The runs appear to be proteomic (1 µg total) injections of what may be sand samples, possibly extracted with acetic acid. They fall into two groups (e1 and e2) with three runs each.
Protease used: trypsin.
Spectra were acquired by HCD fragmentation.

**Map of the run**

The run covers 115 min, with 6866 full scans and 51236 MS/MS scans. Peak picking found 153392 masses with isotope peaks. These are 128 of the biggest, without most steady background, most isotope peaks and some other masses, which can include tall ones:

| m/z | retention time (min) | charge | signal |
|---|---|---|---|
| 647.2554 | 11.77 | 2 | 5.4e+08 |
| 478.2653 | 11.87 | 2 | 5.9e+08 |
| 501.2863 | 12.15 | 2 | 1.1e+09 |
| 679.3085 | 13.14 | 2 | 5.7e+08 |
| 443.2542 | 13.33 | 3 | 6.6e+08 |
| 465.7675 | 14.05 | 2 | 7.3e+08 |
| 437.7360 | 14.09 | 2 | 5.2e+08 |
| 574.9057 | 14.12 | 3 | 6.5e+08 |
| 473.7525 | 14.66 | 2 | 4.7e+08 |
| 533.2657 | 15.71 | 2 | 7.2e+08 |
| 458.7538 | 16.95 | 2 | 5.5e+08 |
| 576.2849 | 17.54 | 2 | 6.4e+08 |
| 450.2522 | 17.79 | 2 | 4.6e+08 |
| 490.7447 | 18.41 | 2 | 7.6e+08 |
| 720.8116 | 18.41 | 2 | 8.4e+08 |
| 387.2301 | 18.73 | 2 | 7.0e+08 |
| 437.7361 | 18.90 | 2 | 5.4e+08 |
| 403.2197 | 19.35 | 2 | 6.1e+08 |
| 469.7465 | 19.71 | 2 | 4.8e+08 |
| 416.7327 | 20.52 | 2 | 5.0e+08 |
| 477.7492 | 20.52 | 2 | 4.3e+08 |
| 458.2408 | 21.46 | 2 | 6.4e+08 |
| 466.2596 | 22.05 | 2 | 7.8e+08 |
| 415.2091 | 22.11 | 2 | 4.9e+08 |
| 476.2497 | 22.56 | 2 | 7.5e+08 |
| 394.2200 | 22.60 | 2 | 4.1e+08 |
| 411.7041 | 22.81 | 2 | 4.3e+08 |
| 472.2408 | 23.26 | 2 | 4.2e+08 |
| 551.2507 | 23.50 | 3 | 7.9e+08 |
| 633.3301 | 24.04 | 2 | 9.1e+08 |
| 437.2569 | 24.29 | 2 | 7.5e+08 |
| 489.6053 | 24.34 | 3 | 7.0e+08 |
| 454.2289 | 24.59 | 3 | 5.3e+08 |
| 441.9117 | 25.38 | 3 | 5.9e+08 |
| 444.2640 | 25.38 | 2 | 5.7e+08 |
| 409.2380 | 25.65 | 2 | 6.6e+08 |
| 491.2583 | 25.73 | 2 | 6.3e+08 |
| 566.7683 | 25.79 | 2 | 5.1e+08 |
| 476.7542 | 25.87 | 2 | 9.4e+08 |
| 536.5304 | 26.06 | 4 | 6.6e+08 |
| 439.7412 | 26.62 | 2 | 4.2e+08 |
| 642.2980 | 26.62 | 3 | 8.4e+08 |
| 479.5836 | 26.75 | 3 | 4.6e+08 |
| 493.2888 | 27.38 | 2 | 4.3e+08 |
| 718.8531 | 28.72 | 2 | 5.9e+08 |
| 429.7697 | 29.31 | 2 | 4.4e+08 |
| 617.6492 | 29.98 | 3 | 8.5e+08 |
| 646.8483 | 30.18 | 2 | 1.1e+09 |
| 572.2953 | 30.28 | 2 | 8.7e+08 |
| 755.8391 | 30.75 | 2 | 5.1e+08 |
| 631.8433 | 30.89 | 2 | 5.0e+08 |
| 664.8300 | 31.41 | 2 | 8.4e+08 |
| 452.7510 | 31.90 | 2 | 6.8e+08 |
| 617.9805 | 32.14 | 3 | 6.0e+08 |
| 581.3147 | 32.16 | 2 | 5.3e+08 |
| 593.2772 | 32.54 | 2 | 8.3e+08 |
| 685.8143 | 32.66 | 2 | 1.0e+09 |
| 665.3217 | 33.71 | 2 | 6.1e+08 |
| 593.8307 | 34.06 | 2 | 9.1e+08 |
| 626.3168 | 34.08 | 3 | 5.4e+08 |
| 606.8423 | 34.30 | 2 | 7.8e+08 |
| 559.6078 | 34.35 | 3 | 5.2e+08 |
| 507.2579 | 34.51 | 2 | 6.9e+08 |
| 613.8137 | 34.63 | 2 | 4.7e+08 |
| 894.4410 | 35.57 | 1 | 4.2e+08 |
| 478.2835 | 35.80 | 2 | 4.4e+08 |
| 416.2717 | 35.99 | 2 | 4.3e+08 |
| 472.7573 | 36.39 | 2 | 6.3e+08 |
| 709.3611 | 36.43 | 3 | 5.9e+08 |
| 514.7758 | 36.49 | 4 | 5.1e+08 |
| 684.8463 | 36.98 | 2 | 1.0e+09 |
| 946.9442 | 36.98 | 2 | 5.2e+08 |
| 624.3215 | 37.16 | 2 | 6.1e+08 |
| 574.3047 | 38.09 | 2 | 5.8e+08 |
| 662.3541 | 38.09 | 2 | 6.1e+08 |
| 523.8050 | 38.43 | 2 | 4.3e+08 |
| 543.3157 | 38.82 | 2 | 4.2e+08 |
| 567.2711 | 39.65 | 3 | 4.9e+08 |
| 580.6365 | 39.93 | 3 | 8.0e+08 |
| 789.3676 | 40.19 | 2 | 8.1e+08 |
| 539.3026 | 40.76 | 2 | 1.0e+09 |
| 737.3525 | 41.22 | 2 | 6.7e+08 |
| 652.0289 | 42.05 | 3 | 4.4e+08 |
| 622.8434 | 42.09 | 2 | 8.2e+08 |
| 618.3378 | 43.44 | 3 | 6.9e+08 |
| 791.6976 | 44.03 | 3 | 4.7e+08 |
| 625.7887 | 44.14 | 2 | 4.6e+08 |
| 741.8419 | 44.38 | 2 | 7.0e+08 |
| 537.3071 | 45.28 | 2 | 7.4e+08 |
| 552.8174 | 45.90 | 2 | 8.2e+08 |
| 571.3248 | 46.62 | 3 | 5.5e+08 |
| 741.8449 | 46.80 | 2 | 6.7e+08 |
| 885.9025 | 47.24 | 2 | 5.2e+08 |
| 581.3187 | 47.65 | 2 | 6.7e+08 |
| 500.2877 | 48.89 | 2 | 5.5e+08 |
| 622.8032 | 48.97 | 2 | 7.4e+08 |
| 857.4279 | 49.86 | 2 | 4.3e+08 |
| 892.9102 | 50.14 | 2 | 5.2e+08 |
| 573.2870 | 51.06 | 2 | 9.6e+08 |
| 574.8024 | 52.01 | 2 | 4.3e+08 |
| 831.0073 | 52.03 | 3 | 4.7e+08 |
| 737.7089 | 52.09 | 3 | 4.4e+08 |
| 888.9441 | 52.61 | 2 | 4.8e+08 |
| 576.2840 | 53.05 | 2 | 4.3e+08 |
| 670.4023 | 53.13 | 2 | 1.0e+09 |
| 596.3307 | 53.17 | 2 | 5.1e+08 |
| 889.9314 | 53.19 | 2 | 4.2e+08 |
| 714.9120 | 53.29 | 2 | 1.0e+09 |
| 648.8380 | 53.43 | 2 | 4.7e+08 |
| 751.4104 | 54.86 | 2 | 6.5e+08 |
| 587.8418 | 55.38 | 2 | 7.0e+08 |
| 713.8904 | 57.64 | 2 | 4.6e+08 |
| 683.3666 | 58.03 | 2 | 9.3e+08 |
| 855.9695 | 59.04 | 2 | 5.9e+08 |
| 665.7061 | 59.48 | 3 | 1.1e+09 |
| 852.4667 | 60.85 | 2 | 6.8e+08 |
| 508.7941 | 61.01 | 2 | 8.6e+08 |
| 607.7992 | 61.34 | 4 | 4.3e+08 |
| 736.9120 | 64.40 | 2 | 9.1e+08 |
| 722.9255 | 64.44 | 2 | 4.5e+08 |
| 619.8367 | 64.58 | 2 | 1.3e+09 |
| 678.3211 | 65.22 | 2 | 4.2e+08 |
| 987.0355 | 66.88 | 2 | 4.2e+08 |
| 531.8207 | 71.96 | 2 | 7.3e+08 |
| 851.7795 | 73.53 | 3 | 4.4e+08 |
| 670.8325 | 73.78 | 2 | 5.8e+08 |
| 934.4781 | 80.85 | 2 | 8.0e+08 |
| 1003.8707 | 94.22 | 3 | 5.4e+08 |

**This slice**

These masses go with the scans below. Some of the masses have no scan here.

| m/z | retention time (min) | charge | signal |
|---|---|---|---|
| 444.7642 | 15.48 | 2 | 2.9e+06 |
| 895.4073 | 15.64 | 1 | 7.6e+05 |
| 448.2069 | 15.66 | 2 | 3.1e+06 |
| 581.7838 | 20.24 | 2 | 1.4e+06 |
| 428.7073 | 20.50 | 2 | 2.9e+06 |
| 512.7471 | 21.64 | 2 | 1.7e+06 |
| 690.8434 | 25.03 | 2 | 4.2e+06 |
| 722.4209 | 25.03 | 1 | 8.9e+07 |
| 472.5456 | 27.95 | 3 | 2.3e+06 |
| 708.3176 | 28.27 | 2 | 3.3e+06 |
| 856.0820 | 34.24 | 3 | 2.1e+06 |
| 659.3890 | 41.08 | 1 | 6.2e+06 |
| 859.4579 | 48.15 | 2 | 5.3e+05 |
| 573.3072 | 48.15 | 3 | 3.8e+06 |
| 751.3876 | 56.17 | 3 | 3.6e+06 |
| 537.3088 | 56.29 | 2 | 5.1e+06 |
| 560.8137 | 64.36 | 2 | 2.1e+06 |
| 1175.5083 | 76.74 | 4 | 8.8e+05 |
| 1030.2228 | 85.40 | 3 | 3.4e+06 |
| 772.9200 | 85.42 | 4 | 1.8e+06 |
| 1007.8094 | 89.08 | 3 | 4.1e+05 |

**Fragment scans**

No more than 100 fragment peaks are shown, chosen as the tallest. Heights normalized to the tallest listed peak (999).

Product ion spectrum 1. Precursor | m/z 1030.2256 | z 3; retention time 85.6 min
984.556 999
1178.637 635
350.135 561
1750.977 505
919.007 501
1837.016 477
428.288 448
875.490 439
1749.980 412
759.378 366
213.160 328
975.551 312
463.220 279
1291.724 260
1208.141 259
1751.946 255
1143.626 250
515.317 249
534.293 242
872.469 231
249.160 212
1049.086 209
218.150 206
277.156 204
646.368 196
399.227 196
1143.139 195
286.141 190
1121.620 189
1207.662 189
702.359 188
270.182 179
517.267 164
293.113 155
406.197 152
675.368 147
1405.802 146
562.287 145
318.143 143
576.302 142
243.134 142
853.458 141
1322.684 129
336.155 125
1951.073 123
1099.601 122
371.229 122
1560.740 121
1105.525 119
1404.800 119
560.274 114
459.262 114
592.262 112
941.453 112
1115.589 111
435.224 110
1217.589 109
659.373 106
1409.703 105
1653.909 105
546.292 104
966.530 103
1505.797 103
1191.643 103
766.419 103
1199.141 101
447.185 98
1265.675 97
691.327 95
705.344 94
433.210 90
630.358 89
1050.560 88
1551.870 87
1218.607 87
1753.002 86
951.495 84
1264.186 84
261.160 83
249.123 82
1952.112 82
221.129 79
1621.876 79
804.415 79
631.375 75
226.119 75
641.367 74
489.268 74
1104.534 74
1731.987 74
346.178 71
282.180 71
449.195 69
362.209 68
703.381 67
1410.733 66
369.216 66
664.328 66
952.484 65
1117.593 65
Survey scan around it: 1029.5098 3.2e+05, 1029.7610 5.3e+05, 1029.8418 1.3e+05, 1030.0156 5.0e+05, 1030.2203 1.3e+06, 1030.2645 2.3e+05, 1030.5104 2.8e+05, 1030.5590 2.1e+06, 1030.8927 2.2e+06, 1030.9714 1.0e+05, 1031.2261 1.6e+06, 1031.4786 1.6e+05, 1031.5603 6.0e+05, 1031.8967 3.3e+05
Labelled peaks: 218.150 [y2 +AK], 428.288 [y4 +PL], 515.317 [y5 +S], 646.368 [y6 +M], 984.556 [y9 +PQI], 1121.620 [y10 +H], 1178.637 [y11 +G], 1291.724 [y12 +I], 1404.800 [y13 +L], 1551.870 [y14 +F], 1749.980 [y16 +PT], 875.490 [y16^2], 1837.016 [y17 +S], 919.007 [y17^2], 975.551 [y18^2 +I], 1049.086 [y19^2 +F], 1099.601 [y20^2 +T], 1143.139 [y21^2 +S], 1264.186 [y23^2 +LE], 213.160 [b2 +LV], 270.182 [b3 +G], 399.227 [b4 +E], 562.287 [b5 +Y], 675.368 [b6 +L], 804.415 [b7 +E], 249.160 [y5-H2O^2], 1731.987 [y16-H2O], 1199.141 [y22-NH3^2], 1322.684 [b24-NH3^2], 371.229 [a4], 534.293 [a5], 221.129 [int. TF-CO], 226.119 [int. PQ], 243.134 [int. LE], 249.123 [int. TF], 261.160 [int. FI], 277.156 [int. YL], 282.180 [int. PLA], 286.141 [int. VGE], 293.113 [int. EY], 318.143 [int. STF-H2O], 336.155 [int. STF], 346.178 [int. PTF], 350.135 [int. GEY], 362.209 [int. TFI], 369.216 [int. SPLA], 406.197 [int. EYL], 433.210 [int. SPTF], 459.262 [int. PTFL], 463.220 [int. GEYL], 1405.802 [y13+i], 1750.977 [y16+i]
Interpretation: LVGEYLESTFISPTFLIGHPQIMSPLAK 0.99

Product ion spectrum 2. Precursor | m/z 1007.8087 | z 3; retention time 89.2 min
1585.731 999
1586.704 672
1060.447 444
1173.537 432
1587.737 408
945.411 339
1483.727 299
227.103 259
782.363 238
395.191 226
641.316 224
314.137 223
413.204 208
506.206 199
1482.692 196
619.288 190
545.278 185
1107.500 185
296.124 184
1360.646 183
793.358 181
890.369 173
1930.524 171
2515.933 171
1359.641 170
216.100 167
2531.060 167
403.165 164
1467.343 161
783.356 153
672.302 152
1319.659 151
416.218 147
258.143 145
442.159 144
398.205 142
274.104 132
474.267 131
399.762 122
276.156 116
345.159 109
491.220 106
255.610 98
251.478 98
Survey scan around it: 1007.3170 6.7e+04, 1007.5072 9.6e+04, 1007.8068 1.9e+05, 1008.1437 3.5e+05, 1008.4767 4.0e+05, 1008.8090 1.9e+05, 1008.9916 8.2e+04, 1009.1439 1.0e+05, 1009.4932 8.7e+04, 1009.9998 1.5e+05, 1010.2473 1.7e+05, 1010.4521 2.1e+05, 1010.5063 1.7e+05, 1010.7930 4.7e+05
Labelled peaks: 276.156 [y2 +EK], 506.206 [y4 +DD], 619.288 [y5 +L], 782.363 [y6 +Y], 945.411 [y7 +Y], 1060.447 [y8 +D], 1173.537 [y9 +I], 1359.641 [y11 +SV], 1585.731 [y13 +PE], 793.358 [y13^2], 416.218 [b4], 258.143 [y2-H2O], 398.205 [b4-H2O], 545.278 [b5-H2O], 216.100 [int. NT], 227.103 [int. PE], 296.124 [int. PES-H2O], 314.137 [int. PES], 413.204 [int. PESV], 442.159 [int. DYY], 641.316 [int. PESVID], 1360.646 [y11+i]
Interpretation: SINTFGSSWQNTIPESVIDYYLDDEK 0.90

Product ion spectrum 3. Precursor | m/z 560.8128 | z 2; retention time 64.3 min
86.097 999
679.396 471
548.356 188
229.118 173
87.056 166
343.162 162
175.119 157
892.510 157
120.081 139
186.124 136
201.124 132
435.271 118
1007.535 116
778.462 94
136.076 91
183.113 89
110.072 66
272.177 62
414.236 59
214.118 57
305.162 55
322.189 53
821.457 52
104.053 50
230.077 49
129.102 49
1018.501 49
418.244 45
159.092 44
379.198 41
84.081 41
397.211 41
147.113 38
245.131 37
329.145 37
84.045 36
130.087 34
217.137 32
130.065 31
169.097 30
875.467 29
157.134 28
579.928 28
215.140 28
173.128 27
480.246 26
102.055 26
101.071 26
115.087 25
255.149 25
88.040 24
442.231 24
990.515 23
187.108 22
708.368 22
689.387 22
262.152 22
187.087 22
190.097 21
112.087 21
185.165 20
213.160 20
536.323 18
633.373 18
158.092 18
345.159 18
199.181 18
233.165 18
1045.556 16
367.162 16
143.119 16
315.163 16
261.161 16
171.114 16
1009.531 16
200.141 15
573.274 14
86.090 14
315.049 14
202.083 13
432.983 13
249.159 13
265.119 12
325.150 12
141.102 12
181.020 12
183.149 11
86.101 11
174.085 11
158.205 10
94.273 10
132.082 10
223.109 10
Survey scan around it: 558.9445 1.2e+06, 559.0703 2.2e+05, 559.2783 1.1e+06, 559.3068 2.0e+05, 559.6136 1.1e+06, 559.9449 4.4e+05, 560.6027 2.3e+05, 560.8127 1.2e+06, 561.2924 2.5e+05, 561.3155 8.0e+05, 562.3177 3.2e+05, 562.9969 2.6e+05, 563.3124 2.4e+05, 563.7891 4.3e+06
Labelled peaks: 175.119 [y1 +R], 322.189 [y2 +F], 435.271 [y3 +L], 548.356 [y4 +I], 679.396 [y5 +M], 778.462 [y6 +V], 892.510 [y7 +N], 1007.535 [y8 +D], 229.118 [b2 +LD], 343.162 [b3 +N], 442.231 [b4 +V], 573.274 [b5 +M], 158.092 [y1-NH3], 305.162 [y2-NH3], 418.244 [y3-NH3], 990.515 [y8-NH3], 325.150 [b3-H2O], 201.124 [a2], 315.163 [a3], 414.236 [a4], 186.124 [int. NV-CO], 202.083 [int. DN-CO], 214.118 [int. NV], 217.137 [int. MI-CO], 230.077 [int. DN], 233.165 [int. LF-CO], 245.131 [int. MI], 261.161 [int. LF], 329.145 [int. DNV], 345.159 [int. NVM], 86.097 [imm L/I], 87.056 [imm N], 88.040 [imm D], 104.053 [imm M], 112.087 [imm R-NH3], 120.081 [imm F]
Interpretation: LDNVMILFR 0.99

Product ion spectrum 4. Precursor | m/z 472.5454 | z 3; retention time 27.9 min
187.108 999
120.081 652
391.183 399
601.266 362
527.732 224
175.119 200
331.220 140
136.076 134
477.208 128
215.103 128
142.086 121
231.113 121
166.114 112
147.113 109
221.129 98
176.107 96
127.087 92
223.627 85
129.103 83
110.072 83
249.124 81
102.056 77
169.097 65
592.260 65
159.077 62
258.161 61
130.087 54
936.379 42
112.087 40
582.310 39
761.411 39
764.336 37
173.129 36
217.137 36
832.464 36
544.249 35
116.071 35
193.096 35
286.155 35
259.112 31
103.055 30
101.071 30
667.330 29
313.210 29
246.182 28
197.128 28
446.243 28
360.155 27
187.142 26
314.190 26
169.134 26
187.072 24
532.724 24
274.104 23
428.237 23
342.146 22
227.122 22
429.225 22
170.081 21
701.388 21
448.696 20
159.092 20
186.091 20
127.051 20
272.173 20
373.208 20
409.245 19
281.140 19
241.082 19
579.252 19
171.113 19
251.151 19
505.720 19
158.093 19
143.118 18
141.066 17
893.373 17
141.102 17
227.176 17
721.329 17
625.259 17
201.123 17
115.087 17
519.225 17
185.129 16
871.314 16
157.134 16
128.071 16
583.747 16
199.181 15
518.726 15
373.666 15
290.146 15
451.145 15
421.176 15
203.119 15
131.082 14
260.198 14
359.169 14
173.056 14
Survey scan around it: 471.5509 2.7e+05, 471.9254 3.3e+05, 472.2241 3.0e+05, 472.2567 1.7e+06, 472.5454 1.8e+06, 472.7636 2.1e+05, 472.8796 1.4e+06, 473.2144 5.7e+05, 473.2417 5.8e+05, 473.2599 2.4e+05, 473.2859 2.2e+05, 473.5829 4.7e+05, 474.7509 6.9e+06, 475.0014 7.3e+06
Labelled peaks: 175.119 [y1 +R], 331.220 [y2 +R], 166.114 [y2^2], 446.243 [y3 +D], 223.627 [y3^2], 281.140 [y4^2 +D], 391.183 [y6^2 +GY], 448.696 [y7^2 +D], 477.208 [y8^2 +G], 527.732 [y9^2 +T], 601.266 [y10^2 +F], 215.103 [b2 +DV], 158.093 [y1-NH3], 313.210 [y2-H2O], 314.190 [y2-NH3], 428.237 [y3-H2O], 429.225 [y3-NH3], 544.249 [y4-NH3], 764.336 [y6-NH3], 936.379 [y8-NH3], 518.726 [y9-H2O^2], 592.260 [y10-H2O^2], 187.108 [a2], 131.082 [int. TG-CO], 141.066 [int. TG-H2O], 159.077 [int. TG], 173.056 [int. GD], 221.129 [int. FT-CO], 231.113 [int. FT-H2O], 249.124 [int. FT], 274.104 [int. TGD], 451.145 [int. DGYD], 112.087 [imm R-NH3], 120.081 [imm F], 136.076 [imm Y], 519.225 [y9-H2O^2+i]
Interpretation: DVFTGDGYDDRR 0.99

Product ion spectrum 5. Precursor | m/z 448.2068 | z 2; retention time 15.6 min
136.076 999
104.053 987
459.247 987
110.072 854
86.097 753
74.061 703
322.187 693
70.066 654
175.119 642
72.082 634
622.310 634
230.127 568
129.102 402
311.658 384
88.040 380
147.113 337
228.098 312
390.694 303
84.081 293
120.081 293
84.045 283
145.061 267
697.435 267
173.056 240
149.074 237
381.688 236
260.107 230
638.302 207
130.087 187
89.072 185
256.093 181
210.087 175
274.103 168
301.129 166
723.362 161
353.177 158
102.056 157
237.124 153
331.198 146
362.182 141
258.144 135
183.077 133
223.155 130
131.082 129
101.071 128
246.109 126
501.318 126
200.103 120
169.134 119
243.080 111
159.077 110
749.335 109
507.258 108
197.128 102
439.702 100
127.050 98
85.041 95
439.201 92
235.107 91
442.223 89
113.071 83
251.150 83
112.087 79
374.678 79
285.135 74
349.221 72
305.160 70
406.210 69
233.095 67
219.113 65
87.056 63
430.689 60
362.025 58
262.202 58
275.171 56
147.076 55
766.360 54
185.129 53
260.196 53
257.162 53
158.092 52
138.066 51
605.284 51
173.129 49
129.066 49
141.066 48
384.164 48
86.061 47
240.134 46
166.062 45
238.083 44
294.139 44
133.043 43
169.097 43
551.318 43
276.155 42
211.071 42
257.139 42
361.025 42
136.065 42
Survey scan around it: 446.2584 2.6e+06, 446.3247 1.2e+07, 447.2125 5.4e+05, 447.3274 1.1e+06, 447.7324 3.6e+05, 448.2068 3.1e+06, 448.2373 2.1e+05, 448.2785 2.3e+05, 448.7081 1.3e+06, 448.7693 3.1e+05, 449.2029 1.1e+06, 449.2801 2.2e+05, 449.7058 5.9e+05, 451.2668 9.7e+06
Labelled peaks: 175.119 [y1 +R], 322.187 [y2 +F], 459.247 [y3 +H], 622.310 [y4 +Y], 311.658 [y4^2], 723.362 [y5 +T], 362.182 [y5^2], 390.694 [y6^2 +G], 173.056 [b2 +DG], 274.103 [b3 +T], 158.092 [y1-NH3], 305.160 [y2-NH3], 442.223 [y3-NH3], 605.284 [y4-NH3], 353.177 [y5-H2O^2], 381.688 [y6-H2O^2], 256.093 [b3-H2O], 88.040 [a1], 145.061 [a2], 246.109 [a3], 439.201 [precursor-H2O^2], 131.082 [int. GT-CO], 141.066 [int. GT-H2O], 159.077 [int. GT], 257.139 [int. HF-CO], 285.135 [int. HF], 301.129 [int. YH], 74.061 [imm T], 110.072 [imm H], 112.087 [imm R-NH3], 120.081 [imm F], 136.076 [imm Y], 439.702 [precursor-H2O^2+i]
Interpretation: DGTYHFR 0.99

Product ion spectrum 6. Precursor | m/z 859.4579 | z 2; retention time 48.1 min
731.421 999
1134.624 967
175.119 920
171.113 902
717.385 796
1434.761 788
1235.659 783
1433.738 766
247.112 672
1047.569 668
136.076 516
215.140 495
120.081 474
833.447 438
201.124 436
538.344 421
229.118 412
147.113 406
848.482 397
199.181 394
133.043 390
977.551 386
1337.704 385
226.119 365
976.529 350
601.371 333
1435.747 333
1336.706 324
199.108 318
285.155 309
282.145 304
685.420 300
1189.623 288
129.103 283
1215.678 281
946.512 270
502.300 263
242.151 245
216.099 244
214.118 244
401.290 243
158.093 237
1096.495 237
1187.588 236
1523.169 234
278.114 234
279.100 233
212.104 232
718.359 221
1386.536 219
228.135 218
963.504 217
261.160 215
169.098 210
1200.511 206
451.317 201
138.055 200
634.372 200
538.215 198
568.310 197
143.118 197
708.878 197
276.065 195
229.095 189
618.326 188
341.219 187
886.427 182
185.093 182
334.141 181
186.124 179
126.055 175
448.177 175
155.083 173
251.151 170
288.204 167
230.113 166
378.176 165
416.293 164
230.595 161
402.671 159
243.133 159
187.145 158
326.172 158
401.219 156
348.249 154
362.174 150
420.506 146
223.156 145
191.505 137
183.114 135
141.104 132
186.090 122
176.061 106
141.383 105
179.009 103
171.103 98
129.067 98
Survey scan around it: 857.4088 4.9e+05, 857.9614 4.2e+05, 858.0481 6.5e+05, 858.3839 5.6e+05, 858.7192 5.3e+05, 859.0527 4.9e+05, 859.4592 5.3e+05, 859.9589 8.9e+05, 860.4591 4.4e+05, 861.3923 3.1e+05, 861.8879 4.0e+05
Labelled peaks: 175.119 [y1 +R], 288.204 [y2 +L], 401.290 [y3 +L], 538.344 [y4 +H], 685.420 [y5 +F], 848.482 [y6 +Y], 976.529 [y7 +Q], 1047.569 [y8 +A], 1134.624 [y9 +S], 1235.659 [y10 +T], 618.326 [y10^2], 1336.706 [y11 +T], 1433.738 [y12 +P], 717.385 [y12^2], 171.113 [b2 +VA], 285.155 [b3 +N], 158.093 [y1-NH3], 708.878 [y12-NH3^2], 143.118 [a2], 120.081 [imm F], 136.076 [imm Y], 1337.704 [y11+i]
Interpretation: VANPTTSAQYFHLLR 0.99

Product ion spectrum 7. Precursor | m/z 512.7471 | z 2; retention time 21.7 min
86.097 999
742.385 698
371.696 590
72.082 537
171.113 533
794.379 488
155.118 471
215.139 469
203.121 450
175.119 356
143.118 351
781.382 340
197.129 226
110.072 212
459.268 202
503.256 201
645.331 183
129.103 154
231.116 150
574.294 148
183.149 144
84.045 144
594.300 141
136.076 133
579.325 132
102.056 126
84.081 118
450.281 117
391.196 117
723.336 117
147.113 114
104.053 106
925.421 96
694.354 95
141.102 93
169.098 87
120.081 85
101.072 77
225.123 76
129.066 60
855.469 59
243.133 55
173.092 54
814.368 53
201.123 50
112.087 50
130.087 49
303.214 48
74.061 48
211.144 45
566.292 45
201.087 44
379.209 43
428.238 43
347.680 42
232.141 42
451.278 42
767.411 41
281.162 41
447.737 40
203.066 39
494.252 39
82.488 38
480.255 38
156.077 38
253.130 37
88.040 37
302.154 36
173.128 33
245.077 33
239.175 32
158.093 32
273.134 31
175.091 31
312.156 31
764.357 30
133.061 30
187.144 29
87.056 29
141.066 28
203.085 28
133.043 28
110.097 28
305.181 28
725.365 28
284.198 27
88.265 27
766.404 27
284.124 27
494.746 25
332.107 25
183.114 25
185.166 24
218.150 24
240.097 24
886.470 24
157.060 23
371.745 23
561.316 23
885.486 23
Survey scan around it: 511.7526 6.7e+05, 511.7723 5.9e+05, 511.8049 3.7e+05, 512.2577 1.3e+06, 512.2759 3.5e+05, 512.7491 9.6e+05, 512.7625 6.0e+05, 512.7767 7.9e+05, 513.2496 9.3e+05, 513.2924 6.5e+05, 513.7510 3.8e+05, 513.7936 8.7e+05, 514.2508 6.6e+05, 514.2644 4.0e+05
Labelled peaks: 175.119 [y1 +R], 232.141 [y2 +G], 379.209 [y3 +F], 480.255 [y4 +T], 594.300 [y5 +N], 723.336 [y6 +E], 794.379 [y7 +A], 925.421 [y8 +M], 231.116 [b2 +VM], 302.154 [b3 +A], 158.093 [y1-NH3], 203.121 [a2], 72.082 [imm V], 74.061 [imm T], 84.045 [imm E-H2O], 87.056 [imm N], 102.056 [imm E], 104.053 [imm M], 112.087 [imm R-NH3], 120.081 [imm F]
Interpretation: VMAENTFGR 0.99
Another precursor seems to contribute: AVLPADGVQR [z=2] - 171.113 [b2], 284.198 [b3], 459.268 [y4], 574.294 [y5], 645.331 [y6], 742.385 [y7], 855.469 [y8]

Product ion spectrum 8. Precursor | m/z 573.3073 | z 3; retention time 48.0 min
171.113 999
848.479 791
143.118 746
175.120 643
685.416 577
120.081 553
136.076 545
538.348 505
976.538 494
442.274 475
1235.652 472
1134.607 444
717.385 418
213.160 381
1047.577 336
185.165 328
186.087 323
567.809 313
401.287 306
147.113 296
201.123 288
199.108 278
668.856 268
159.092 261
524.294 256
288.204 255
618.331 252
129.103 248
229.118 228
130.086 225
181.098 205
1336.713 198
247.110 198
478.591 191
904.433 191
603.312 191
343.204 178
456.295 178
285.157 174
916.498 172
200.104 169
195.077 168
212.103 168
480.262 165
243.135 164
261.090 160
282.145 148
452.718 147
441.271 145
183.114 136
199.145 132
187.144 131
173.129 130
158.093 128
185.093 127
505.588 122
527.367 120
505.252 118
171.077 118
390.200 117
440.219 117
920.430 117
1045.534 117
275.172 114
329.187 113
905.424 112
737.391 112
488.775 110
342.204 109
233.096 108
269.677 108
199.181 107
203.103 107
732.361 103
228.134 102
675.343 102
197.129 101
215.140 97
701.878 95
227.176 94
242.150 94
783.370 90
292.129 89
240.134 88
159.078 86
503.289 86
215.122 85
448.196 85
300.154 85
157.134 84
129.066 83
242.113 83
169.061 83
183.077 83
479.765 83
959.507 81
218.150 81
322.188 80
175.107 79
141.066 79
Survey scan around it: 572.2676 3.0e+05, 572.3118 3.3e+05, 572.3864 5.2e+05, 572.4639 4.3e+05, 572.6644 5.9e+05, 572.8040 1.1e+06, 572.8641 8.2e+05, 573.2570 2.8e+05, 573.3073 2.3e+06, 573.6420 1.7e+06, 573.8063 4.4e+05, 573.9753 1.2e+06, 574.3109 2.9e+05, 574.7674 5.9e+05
The same neutral mass as scan 6, at another charge and at about the same time. Recurring here: scan 6's y6, y7, y8, y9, y10, y10^2, y11 and y12^2.
Labelled peaks: 175.120 [y1 +R], 288.204 [y2 +L], 401.287 [y3 +L], 538.348 [y4 +H], 269.677 [y4^2], 685.416 [y5 +F], 848.479 [y6 +Y], 976.538 [y7 +Q], 488.775 [y7^2], 1047.577 [y8 +A], 524.294 [y8^2], 1134.607 [y9 +S], 567.809 [y9^2], 1235.652 [y10 +T], 618.331 [y10^2], 1336.713 [y11 +T], 668.856 [y11^2], 717.385 [y12^2 +P], 478.591 [y12^3], 171.113 [b2 +VA], 285.157 [b3 +N], 158.093 [y1-NH3], 959.507 [y7-NH3], 480.262 [y7-NH3^2], 143.118 [a2], 141.066 [int. SA-H2O], 159.078 [int. SA], 175.107 [int. TT-CO], 181.098 [int. PT-H2O], 185.093 [int. TT-H2O], 186.087 [int. AN], 199.108 [int. PT], 199.181 [int. LL-CO], 200.104 [int. AQ], 203.103 [int. TT], 212.103 [int. NP], 227.176 [int. LL], 282.145 [int. PTT-H2O], 292.129 [int. QY], 300.154 [int. PTT], 448.196 [int. YFH], 120.081 [imm F], 136.076 [imm Y]
Interpretation: VANPTTSAQYFHLLR 0.99

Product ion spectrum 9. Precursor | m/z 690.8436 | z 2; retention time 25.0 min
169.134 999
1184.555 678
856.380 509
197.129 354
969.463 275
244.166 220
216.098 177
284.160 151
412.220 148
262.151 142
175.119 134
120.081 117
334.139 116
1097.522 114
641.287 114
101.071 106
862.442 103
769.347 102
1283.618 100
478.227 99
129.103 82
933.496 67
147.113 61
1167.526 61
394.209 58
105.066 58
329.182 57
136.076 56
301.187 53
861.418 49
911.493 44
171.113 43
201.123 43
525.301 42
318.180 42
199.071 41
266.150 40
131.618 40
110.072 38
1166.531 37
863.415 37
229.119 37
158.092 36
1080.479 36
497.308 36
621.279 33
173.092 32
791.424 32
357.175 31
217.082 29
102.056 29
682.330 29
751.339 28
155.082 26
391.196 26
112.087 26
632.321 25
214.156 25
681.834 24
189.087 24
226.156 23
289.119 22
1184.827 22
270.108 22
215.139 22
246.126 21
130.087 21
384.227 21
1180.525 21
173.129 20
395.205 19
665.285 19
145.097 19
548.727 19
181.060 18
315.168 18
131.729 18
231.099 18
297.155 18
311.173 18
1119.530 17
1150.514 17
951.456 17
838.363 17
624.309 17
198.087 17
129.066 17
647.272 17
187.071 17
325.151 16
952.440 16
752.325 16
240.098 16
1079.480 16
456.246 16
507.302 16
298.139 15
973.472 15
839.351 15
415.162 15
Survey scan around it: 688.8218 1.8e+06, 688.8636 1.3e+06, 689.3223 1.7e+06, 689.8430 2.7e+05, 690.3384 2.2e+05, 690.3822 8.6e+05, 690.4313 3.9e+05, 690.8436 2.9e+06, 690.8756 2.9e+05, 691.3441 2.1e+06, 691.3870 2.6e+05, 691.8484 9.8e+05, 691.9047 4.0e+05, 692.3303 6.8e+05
Labelled peaks: 175.119 [y1 +R], 262.151 [y2 +S], 391.196 [y3 +E], 478.227 [y4 +S], 641.287 [y5 +Y], 769.347 [y6 +Q], 856.380 [y7 +S], 969.463 [y8 +L], 1097.522 [y9 +Q], 1184.555 [y10 +S], 1283.618 [y11 +V], 197.129 [b2 +PV], 284.160 [b3 +S], 412.220 [b4 +Q], 525.301 [b5 +L], 1119.530 [b10], 158.092 [y1-NH3], 751.339 [y6-H2O], 752.325 [y6-NH3], 838.363 [y7-H2O], 839.351 [y7-NH3], 951.456 [y8-H2O], 952.440 [y8-NH3], 1167.526 [y10-NH3], 266.150 [b3-H2O], 394.209 [b4-H2O], 973.472 [b9-NH3], 169.134 [a2], 384.227 [a4], 497.308 [a5], 681.834 [precursor-H2O^2], 682.330 [precursor-NH3^2], 173.129 [int. LS-CO], 189.087 [int. SE-CO], 198.087 [int. SQ-H2O], 199.071 [int. SE-H2O], 201.123 [int. LS], 216.098 [int. SQ], 217.082 [int. SE], 297.155 [int. VSQ-H2O], 311.173 [int. SQL-H2O], 315.168 [int. VSQ], 329.182 [int. SQL], 101.071 [imm Q], 102.056 [imm E], 112.087 [imm R-NH3], 136.076 [imm Y]
Interpretation: PVSQLSQYSESR 0.99

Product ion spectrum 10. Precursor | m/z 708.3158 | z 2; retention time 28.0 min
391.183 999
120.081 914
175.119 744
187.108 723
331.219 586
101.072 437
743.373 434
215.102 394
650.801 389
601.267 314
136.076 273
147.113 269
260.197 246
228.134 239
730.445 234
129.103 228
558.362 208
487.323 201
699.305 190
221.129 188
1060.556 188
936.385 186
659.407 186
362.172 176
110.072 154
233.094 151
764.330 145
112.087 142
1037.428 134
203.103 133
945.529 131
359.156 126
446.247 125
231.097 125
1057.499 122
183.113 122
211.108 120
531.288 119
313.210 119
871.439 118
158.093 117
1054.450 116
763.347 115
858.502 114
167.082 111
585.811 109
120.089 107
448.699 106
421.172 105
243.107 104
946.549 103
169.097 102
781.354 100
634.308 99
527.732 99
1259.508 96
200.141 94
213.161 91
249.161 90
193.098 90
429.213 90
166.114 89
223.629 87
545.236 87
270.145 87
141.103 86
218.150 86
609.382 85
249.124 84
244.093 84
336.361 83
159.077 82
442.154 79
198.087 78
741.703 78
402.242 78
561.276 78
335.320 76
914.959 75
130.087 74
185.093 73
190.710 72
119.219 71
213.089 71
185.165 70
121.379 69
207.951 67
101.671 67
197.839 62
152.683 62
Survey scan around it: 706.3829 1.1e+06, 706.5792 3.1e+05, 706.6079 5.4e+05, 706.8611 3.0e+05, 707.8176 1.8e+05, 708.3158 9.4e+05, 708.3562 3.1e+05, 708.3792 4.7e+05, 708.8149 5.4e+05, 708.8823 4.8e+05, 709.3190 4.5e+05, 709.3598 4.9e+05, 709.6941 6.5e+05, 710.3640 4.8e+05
Same neutral mass as scan 4, in a different charge state and at about the same time. The peaks in common include scan 4's b2, y1, y2, y3, y6^2, y7^2, y9^2 and y10^2.
Labelled peaks: 175.119 [y1 +R], 331.219 [y2 +R], 446.247 [y3 +D], 561.276 [y4 +D], 781.354 [y6 +GY], 391.183 [y6^2], 448.699 [y7^2 +D], 1054.450 [y9 +TG], 527.732 [y9^2], 601.267 [y10^2 +F], 650.801 [y11^2 +V], 215.102 [b2 +DV], 362.172 [b3 +F], 158.093 [y1-NH3], 313.210 [y2-H2O], 763.347 [y6-H2O], 764.330 [y6-NH3], 936.385 [y8-NH3], 1037.428 [y9-NH3], 187.108 [a2], 699.305 [precursor-H2O^2], 159.077 [int. TG], 221.129 [int. FT-CO], 249.124 [int. FT], 421.172 [int. FTGD], 112.087 [imm R-NH3], 120.081 [imm F], 136.076 [imm Y]
Interpretation: DVFTGDGYDDRR 0.99

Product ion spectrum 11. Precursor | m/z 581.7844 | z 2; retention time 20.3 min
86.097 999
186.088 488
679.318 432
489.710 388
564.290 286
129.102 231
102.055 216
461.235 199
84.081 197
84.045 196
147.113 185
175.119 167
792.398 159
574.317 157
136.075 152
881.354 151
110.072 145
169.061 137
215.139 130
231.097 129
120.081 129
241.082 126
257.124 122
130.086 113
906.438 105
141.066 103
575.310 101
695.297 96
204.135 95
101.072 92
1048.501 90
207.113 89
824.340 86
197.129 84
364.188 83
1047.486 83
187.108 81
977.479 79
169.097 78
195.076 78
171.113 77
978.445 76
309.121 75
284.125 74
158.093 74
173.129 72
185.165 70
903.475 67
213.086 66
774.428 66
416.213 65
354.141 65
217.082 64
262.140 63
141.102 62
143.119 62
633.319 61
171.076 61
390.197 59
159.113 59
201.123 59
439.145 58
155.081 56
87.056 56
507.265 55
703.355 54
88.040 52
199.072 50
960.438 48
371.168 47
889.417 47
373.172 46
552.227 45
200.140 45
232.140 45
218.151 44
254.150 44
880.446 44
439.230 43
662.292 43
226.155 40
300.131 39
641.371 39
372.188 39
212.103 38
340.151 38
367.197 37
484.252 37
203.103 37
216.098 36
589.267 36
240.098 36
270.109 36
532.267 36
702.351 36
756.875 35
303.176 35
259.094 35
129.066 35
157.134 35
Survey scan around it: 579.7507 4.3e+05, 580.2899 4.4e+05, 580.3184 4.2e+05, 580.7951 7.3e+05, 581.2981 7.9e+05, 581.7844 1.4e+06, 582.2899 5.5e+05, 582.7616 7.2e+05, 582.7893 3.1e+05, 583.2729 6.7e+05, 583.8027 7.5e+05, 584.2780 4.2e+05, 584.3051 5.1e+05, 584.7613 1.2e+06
Labelled peaks: 175.119 [y1 +R], 303.176 [y2 +Q], 507.265 [y4 +GF], 564.290 [y5 +G], 679.318 [y6 +N[+0.9840]], 792.398 [y7 +L], 906.438 [y8 +N], 977.479 [y9 +A], 186.088 [b2 +AN], 257.124 [b3 +A], 371.168 [b4 +N], 484.252 [b5 +L], 662.292 [y6-NH3], 889.417 [y8-NH3], 169.061 [b2-NH3], 240.098 [b3-NH3], 354.141 [b4-NH3], 158.093 [a2], 300.131 [int. NAN], 84.045 [imm Q-NH3], 86.097 [imm L/I], 87.056 [imm N], 101.072 [imm Q], 120.081 [imm F]
Interpretation: ANANLN[+0.9840]GGFQR 0.99

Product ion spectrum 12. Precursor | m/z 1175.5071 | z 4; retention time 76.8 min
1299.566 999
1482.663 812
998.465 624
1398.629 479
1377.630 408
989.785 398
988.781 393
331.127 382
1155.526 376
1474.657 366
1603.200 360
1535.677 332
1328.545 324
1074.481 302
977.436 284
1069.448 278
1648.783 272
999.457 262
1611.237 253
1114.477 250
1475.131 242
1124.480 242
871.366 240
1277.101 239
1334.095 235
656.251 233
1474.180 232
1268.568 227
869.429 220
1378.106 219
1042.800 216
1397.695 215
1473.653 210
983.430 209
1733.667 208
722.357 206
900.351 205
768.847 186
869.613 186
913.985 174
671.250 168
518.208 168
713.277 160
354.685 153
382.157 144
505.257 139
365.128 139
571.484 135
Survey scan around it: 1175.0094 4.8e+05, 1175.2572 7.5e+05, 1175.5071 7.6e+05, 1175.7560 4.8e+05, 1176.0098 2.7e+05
Labelled peaks: 722.357 [y6], 869.429 [y7 +F], 998.465 [y8 +E], 1299.566 [y11 +GED], 1398.629 [y12 +V], 1535.677 [y13 +H], 1648.783 [y14 +L], 1155.526 [y20^2], 1334.095 [y23^2 +DNQ], 1377.630 [y24^2 +S], 365.128 [b3 +FGC[+57.0215]], 656.251 [b5 +QY], 713.277 [b6 +G], 1328.545 [b11], 1474.657 [y26-NH3^2], 1603.200 [y28-NH3^2], 331.127 [int. SQD], 671.250 [int. PC[+57.0215]PNSD]
Interpretation: FGC[+57.0215]QYGWVSQDFPC[+57.0215]PNSDNQNN[+0.9840]EFGVLHVGEDEFGNTFQR with an M+2 precursor 0.35; alternatively FGC[+57.0215]QYGWVSQDFPC[+57.0215]PNSDNQN[+0.9840]NEFGVLHVGEDEFGNTFQR with an M+2 precursor 0.30; alternatively FGC[+57.0215]QYGWVSQDFPC[+57.0215]PNSDNQNNEFGVLHVGEDEFGNTFQR with an M+3 precursor 0.15; alternatively FGC[+57.0215]QYGWVSQDFPC[+57.0215]PNSDN[+0.9840]QNNEFGVLHVGEDEFGNTFQR with an M+2 precursor 0.05; alternatively none of these 0.15

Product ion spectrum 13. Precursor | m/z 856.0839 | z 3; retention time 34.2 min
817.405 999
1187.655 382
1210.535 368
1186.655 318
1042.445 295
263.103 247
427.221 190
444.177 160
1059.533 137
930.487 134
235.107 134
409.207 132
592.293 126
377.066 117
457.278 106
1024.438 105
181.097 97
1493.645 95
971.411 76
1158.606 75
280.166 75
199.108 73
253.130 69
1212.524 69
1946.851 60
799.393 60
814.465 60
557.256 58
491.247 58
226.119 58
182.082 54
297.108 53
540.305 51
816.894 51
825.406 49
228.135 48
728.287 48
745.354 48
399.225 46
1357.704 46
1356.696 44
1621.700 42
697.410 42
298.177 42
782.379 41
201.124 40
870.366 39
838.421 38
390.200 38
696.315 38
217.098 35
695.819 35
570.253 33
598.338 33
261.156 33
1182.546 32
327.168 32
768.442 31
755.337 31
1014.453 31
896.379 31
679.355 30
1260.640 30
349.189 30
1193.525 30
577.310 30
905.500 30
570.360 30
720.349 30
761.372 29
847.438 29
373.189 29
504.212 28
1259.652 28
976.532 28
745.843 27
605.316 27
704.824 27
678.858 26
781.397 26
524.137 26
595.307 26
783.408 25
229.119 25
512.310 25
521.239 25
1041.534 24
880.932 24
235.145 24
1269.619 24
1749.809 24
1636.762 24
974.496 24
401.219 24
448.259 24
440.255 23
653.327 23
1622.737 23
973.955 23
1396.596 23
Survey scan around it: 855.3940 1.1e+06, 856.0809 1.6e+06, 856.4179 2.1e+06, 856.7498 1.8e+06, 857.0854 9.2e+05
Labelled peaks: 261.156 [y3 +GGK], 390.200 [y4 +E], 491.247 [y5 +T], 592.293 [y6 +T], 720.349 [y7 +Q], 817.405 [y8 +P], 409.207 [y8^2], 930.487 [y9 +I], 1059.533 [y10 +E], 1158.606 [y11 +V], 1259.652 [y12 +T], 1356.696 [y13 +P], 678.858 [y13^2], 755.337 [b8], 870.366 [b9 +D], 971.411 [b10 +T], 1042.445 [b11 +A], 570.253 [b12^2 +P], 1210.535 [b13 +A], 704.824 [b15^2 +PT], 1636.762 [b17 +VE], 1749.809 [b18 +I], 799.393 [y8-H2O], 1041.534 [y10-H2O], 1024.438 [b11-H2O], 695.819 [b15-H2O^2], 745.354 [b16-H2O^2], 1014.453 [a11], 1182.546 [a13], 181.097 [int. PT-H2O], 199.108 [int. PT], 201.124 [int. IS], 226.119 [int. PQ], 229.119 [int. VE], 280.166 [int. PTV-H2O], 298.177 [int. PTV], 327.168 [int. PQT], 427.221 [int. PTVE], 540.305 [int. PTVEI], 557.256 [int. PQTTE], 595.307 [int. PAPTVE], 679.355 [y13^2+i], 696.315 [b15-H2O^2+i], 1357.704 [y13+i]
Interpretation: GSGISESHDTAPAPTVEIPQTTEGGK 0.99

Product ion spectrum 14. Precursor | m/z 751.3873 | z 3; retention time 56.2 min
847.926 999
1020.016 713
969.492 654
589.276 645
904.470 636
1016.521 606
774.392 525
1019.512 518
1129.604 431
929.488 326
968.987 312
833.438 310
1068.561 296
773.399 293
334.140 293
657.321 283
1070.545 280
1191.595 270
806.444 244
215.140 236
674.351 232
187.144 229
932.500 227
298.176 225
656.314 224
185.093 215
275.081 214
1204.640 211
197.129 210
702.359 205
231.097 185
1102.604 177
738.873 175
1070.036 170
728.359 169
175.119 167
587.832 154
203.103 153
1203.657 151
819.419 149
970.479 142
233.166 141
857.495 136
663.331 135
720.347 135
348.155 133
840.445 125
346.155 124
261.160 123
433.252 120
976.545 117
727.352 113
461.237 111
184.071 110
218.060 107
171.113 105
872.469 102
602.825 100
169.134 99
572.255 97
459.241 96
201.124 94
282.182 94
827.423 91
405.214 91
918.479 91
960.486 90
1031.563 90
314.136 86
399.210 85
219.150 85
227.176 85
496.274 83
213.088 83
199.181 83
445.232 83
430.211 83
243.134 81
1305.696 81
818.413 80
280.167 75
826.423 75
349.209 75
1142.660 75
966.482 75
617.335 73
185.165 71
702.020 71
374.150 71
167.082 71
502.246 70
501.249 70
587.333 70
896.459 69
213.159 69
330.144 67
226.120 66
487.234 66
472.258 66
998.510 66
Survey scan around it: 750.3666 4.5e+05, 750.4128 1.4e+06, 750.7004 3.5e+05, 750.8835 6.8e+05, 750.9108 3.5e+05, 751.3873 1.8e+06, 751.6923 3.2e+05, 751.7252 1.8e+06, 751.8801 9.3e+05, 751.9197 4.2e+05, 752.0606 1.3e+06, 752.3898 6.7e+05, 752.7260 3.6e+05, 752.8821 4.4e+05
Labelled peaks: 175.119 [y1 +R], 720.347 [y6], 819.419 [y7 +V], 966.482 [y8 +F], 1191.595 [y10 +PQ], 674.351 [y11^2 +R], 738.873 [y12^2 +E], 774.392 [y13^2 +A], 847.926 [y14^2 +F], 904.470 [y15^2 +L], 968.987 [y16^2 +E], 1019.512 [y17^2 +T], 1070.036 [y18^2 +T], 215.140 [b2 +LT], 445.232 [b4 +TE], 502.246 [y4-NH3], 589.276 [y5-NH3], 960.486 [y16-NH3^2], 197.129 [b2-H2O], 298.176 [b3-H2O], 187.144 [a2], 330.144 [int. FAE-H2O], 348.155 [int. FAE], 461.237 [int. ELFA], 472.258 [int. PQFV], 969.492 [y16^2+i], 1020.016 [y17^2+i], 1070.545 [y18^2+i]
Interpretation: LTTELFAERPQFVNSVNMR 0.99

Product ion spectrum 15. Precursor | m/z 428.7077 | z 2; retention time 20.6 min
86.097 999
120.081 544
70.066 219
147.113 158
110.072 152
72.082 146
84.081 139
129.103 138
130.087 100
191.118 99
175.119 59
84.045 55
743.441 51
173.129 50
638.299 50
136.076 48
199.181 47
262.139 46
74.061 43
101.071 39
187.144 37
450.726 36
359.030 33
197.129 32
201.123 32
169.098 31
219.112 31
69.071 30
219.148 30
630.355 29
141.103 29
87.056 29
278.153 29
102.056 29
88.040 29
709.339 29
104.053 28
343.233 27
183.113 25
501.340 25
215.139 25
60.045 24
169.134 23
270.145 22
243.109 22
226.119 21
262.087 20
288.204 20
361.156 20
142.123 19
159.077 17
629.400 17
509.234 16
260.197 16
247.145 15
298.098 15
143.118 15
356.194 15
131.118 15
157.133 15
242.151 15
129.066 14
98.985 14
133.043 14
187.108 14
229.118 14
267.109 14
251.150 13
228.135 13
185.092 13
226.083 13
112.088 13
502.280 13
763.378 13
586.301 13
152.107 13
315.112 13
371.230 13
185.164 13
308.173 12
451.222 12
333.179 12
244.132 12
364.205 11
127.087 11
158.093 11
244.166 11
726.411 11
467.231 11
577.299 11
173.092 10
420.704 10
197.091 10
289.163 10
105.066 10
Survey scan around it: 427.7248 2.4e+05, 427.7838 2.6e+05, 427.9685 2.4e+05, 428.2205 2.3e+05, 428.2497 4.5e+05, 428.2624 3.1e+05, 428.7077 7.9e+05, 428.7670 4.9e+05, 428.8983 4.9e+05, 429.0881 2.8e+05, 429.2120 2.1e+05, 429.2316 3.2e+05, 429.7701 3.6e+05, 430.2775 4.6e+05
Labelled peaks: 147.113 [y1 +K], 278.153 [y2 +M], 638.299 [y5 +TC[+57.0215]V], 709.339 [y6 +A], 219.112 [b2 +FA], 129.103 [y1-H2O], 130.087 [y1-NH3], 191.118 [a2], 361.156 [int. TC[+57.0215]V], 72.082 [imm V], 74.061 [imm T], 84.081 [imm K-NH3], 104.053 [imm M], 120.081 [imm F], 133.043 [imm C(cam)]
Interpretation: FATC[+57.0215]VMK 0.90

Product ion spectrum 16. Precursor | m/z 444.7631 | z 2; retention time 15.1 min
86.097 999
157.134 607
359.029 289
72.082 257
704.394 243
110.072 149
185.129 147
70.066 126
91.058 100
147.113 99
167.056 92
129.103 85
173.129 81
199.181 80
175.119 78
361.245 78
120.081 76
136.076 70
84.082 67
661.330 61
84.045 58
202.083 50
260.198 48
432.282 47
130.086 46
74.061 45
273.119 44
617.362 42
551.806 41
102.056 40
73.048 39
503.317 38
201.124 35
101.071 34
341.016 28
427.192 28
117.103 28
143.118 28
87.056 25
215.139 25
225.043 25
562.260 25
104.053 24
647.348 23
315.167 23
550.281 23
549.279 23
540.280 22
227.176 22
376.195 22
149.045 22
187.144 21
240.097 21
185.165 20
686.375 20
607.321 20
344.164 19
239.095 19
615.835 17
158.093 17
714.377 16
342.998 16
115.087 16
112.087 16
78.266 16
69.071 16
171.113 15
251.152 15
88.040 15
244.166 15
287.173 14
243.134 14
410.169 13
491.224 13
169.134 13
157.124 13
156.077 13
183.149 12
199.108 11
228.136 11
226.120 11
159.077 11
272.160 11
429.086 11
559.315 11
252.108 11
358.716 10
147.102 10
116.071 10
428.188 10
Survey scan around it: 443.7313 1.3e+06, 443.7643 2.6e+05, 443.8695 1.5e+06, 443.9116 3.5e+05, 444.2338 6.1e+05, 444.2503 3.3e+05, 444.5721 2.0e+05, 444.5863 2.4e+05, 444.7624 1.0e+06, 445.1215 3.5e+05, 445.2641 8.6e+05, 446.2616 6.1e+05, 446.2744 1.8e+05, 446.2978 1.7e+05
Labelled peaks: 147.113 [y1 +K], 260.198 [y2 +L], 361.245 [y3 +T], 432.282 [y4 +A], 503.317 [y5 +A], 617.362 [y6 +N], 704.394 [y7 +S], 185.129 [b2 +AL], 272.160 [b3 +S], 129.103 [y1-H2O], 130.086 [y1-NH3], 157.134 [a2], 244.166 [a3], 173.129 [int. LS-CO], 187.144 [int. TL-CO], 201.124 [int. LS], 202.083 [int. SN], 215.139 [int. TL], 273.119 [int. SNA], 315.167 [int. LSN], 74.061 [imm T], 84.082 [imm K-NH3], 86.097 [imm L/I], 87.056 [imm N]
Interpretation: ALSNAATLK 0.99

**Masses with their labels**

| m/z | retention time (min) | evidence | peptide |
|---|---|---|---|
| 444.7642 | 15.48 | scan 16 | ALSNAATLK |
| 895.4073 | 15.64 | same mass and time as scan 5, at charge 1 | DGTYHFR |
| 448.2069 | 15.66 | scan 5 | DGTYHFR |
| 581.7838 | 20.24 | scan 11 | ANANLN[+0.9840]GGFQR |
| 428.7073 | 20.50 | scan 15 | FATC[+57.0215]VMK |
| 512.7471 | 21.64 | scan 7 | VMAENTFGR |
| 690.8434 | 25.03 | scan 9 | PVSQLSQYSESR |
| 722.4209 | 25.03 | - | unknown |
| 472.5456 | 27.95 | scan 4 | DVFTGDGYDDRR |
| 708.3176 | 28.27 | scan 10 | DVFTGDGYDDRR |
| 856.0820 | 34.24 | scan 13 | GSGISESHDTAPAPTVEIPQTTEGGK |
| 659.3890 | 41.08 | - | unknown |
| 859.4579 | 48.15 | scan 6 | VANPTTSAQYFHLLR |
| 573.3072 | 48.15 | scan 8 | VANPTTSAQYFHLLR |
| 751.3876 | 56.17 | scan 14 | LTTELFAERPQFVNSVNMR |
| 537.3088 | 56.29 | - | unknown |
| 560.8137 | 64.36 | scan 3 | LDNVMILFR |
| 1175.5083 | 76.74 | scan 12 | FGC[+57.0215]QYGWVSQDFPC[+57.0215]PNSDNQNN[+0.9840]EFGVLHVGEDEFGNTFQR with an M+2 precursor (uncertain) |
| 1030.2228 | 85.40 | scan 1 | LVGEYLESTFISPTFLIGHPQIMSPLAK |
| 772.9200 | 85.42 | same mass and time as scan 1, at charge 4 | LVGEYLESTFISPTFLIGHPQIMSPLAK |
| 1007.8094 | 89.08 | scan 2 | SINTFGSSWQNTIPESVIDYYLDDEK |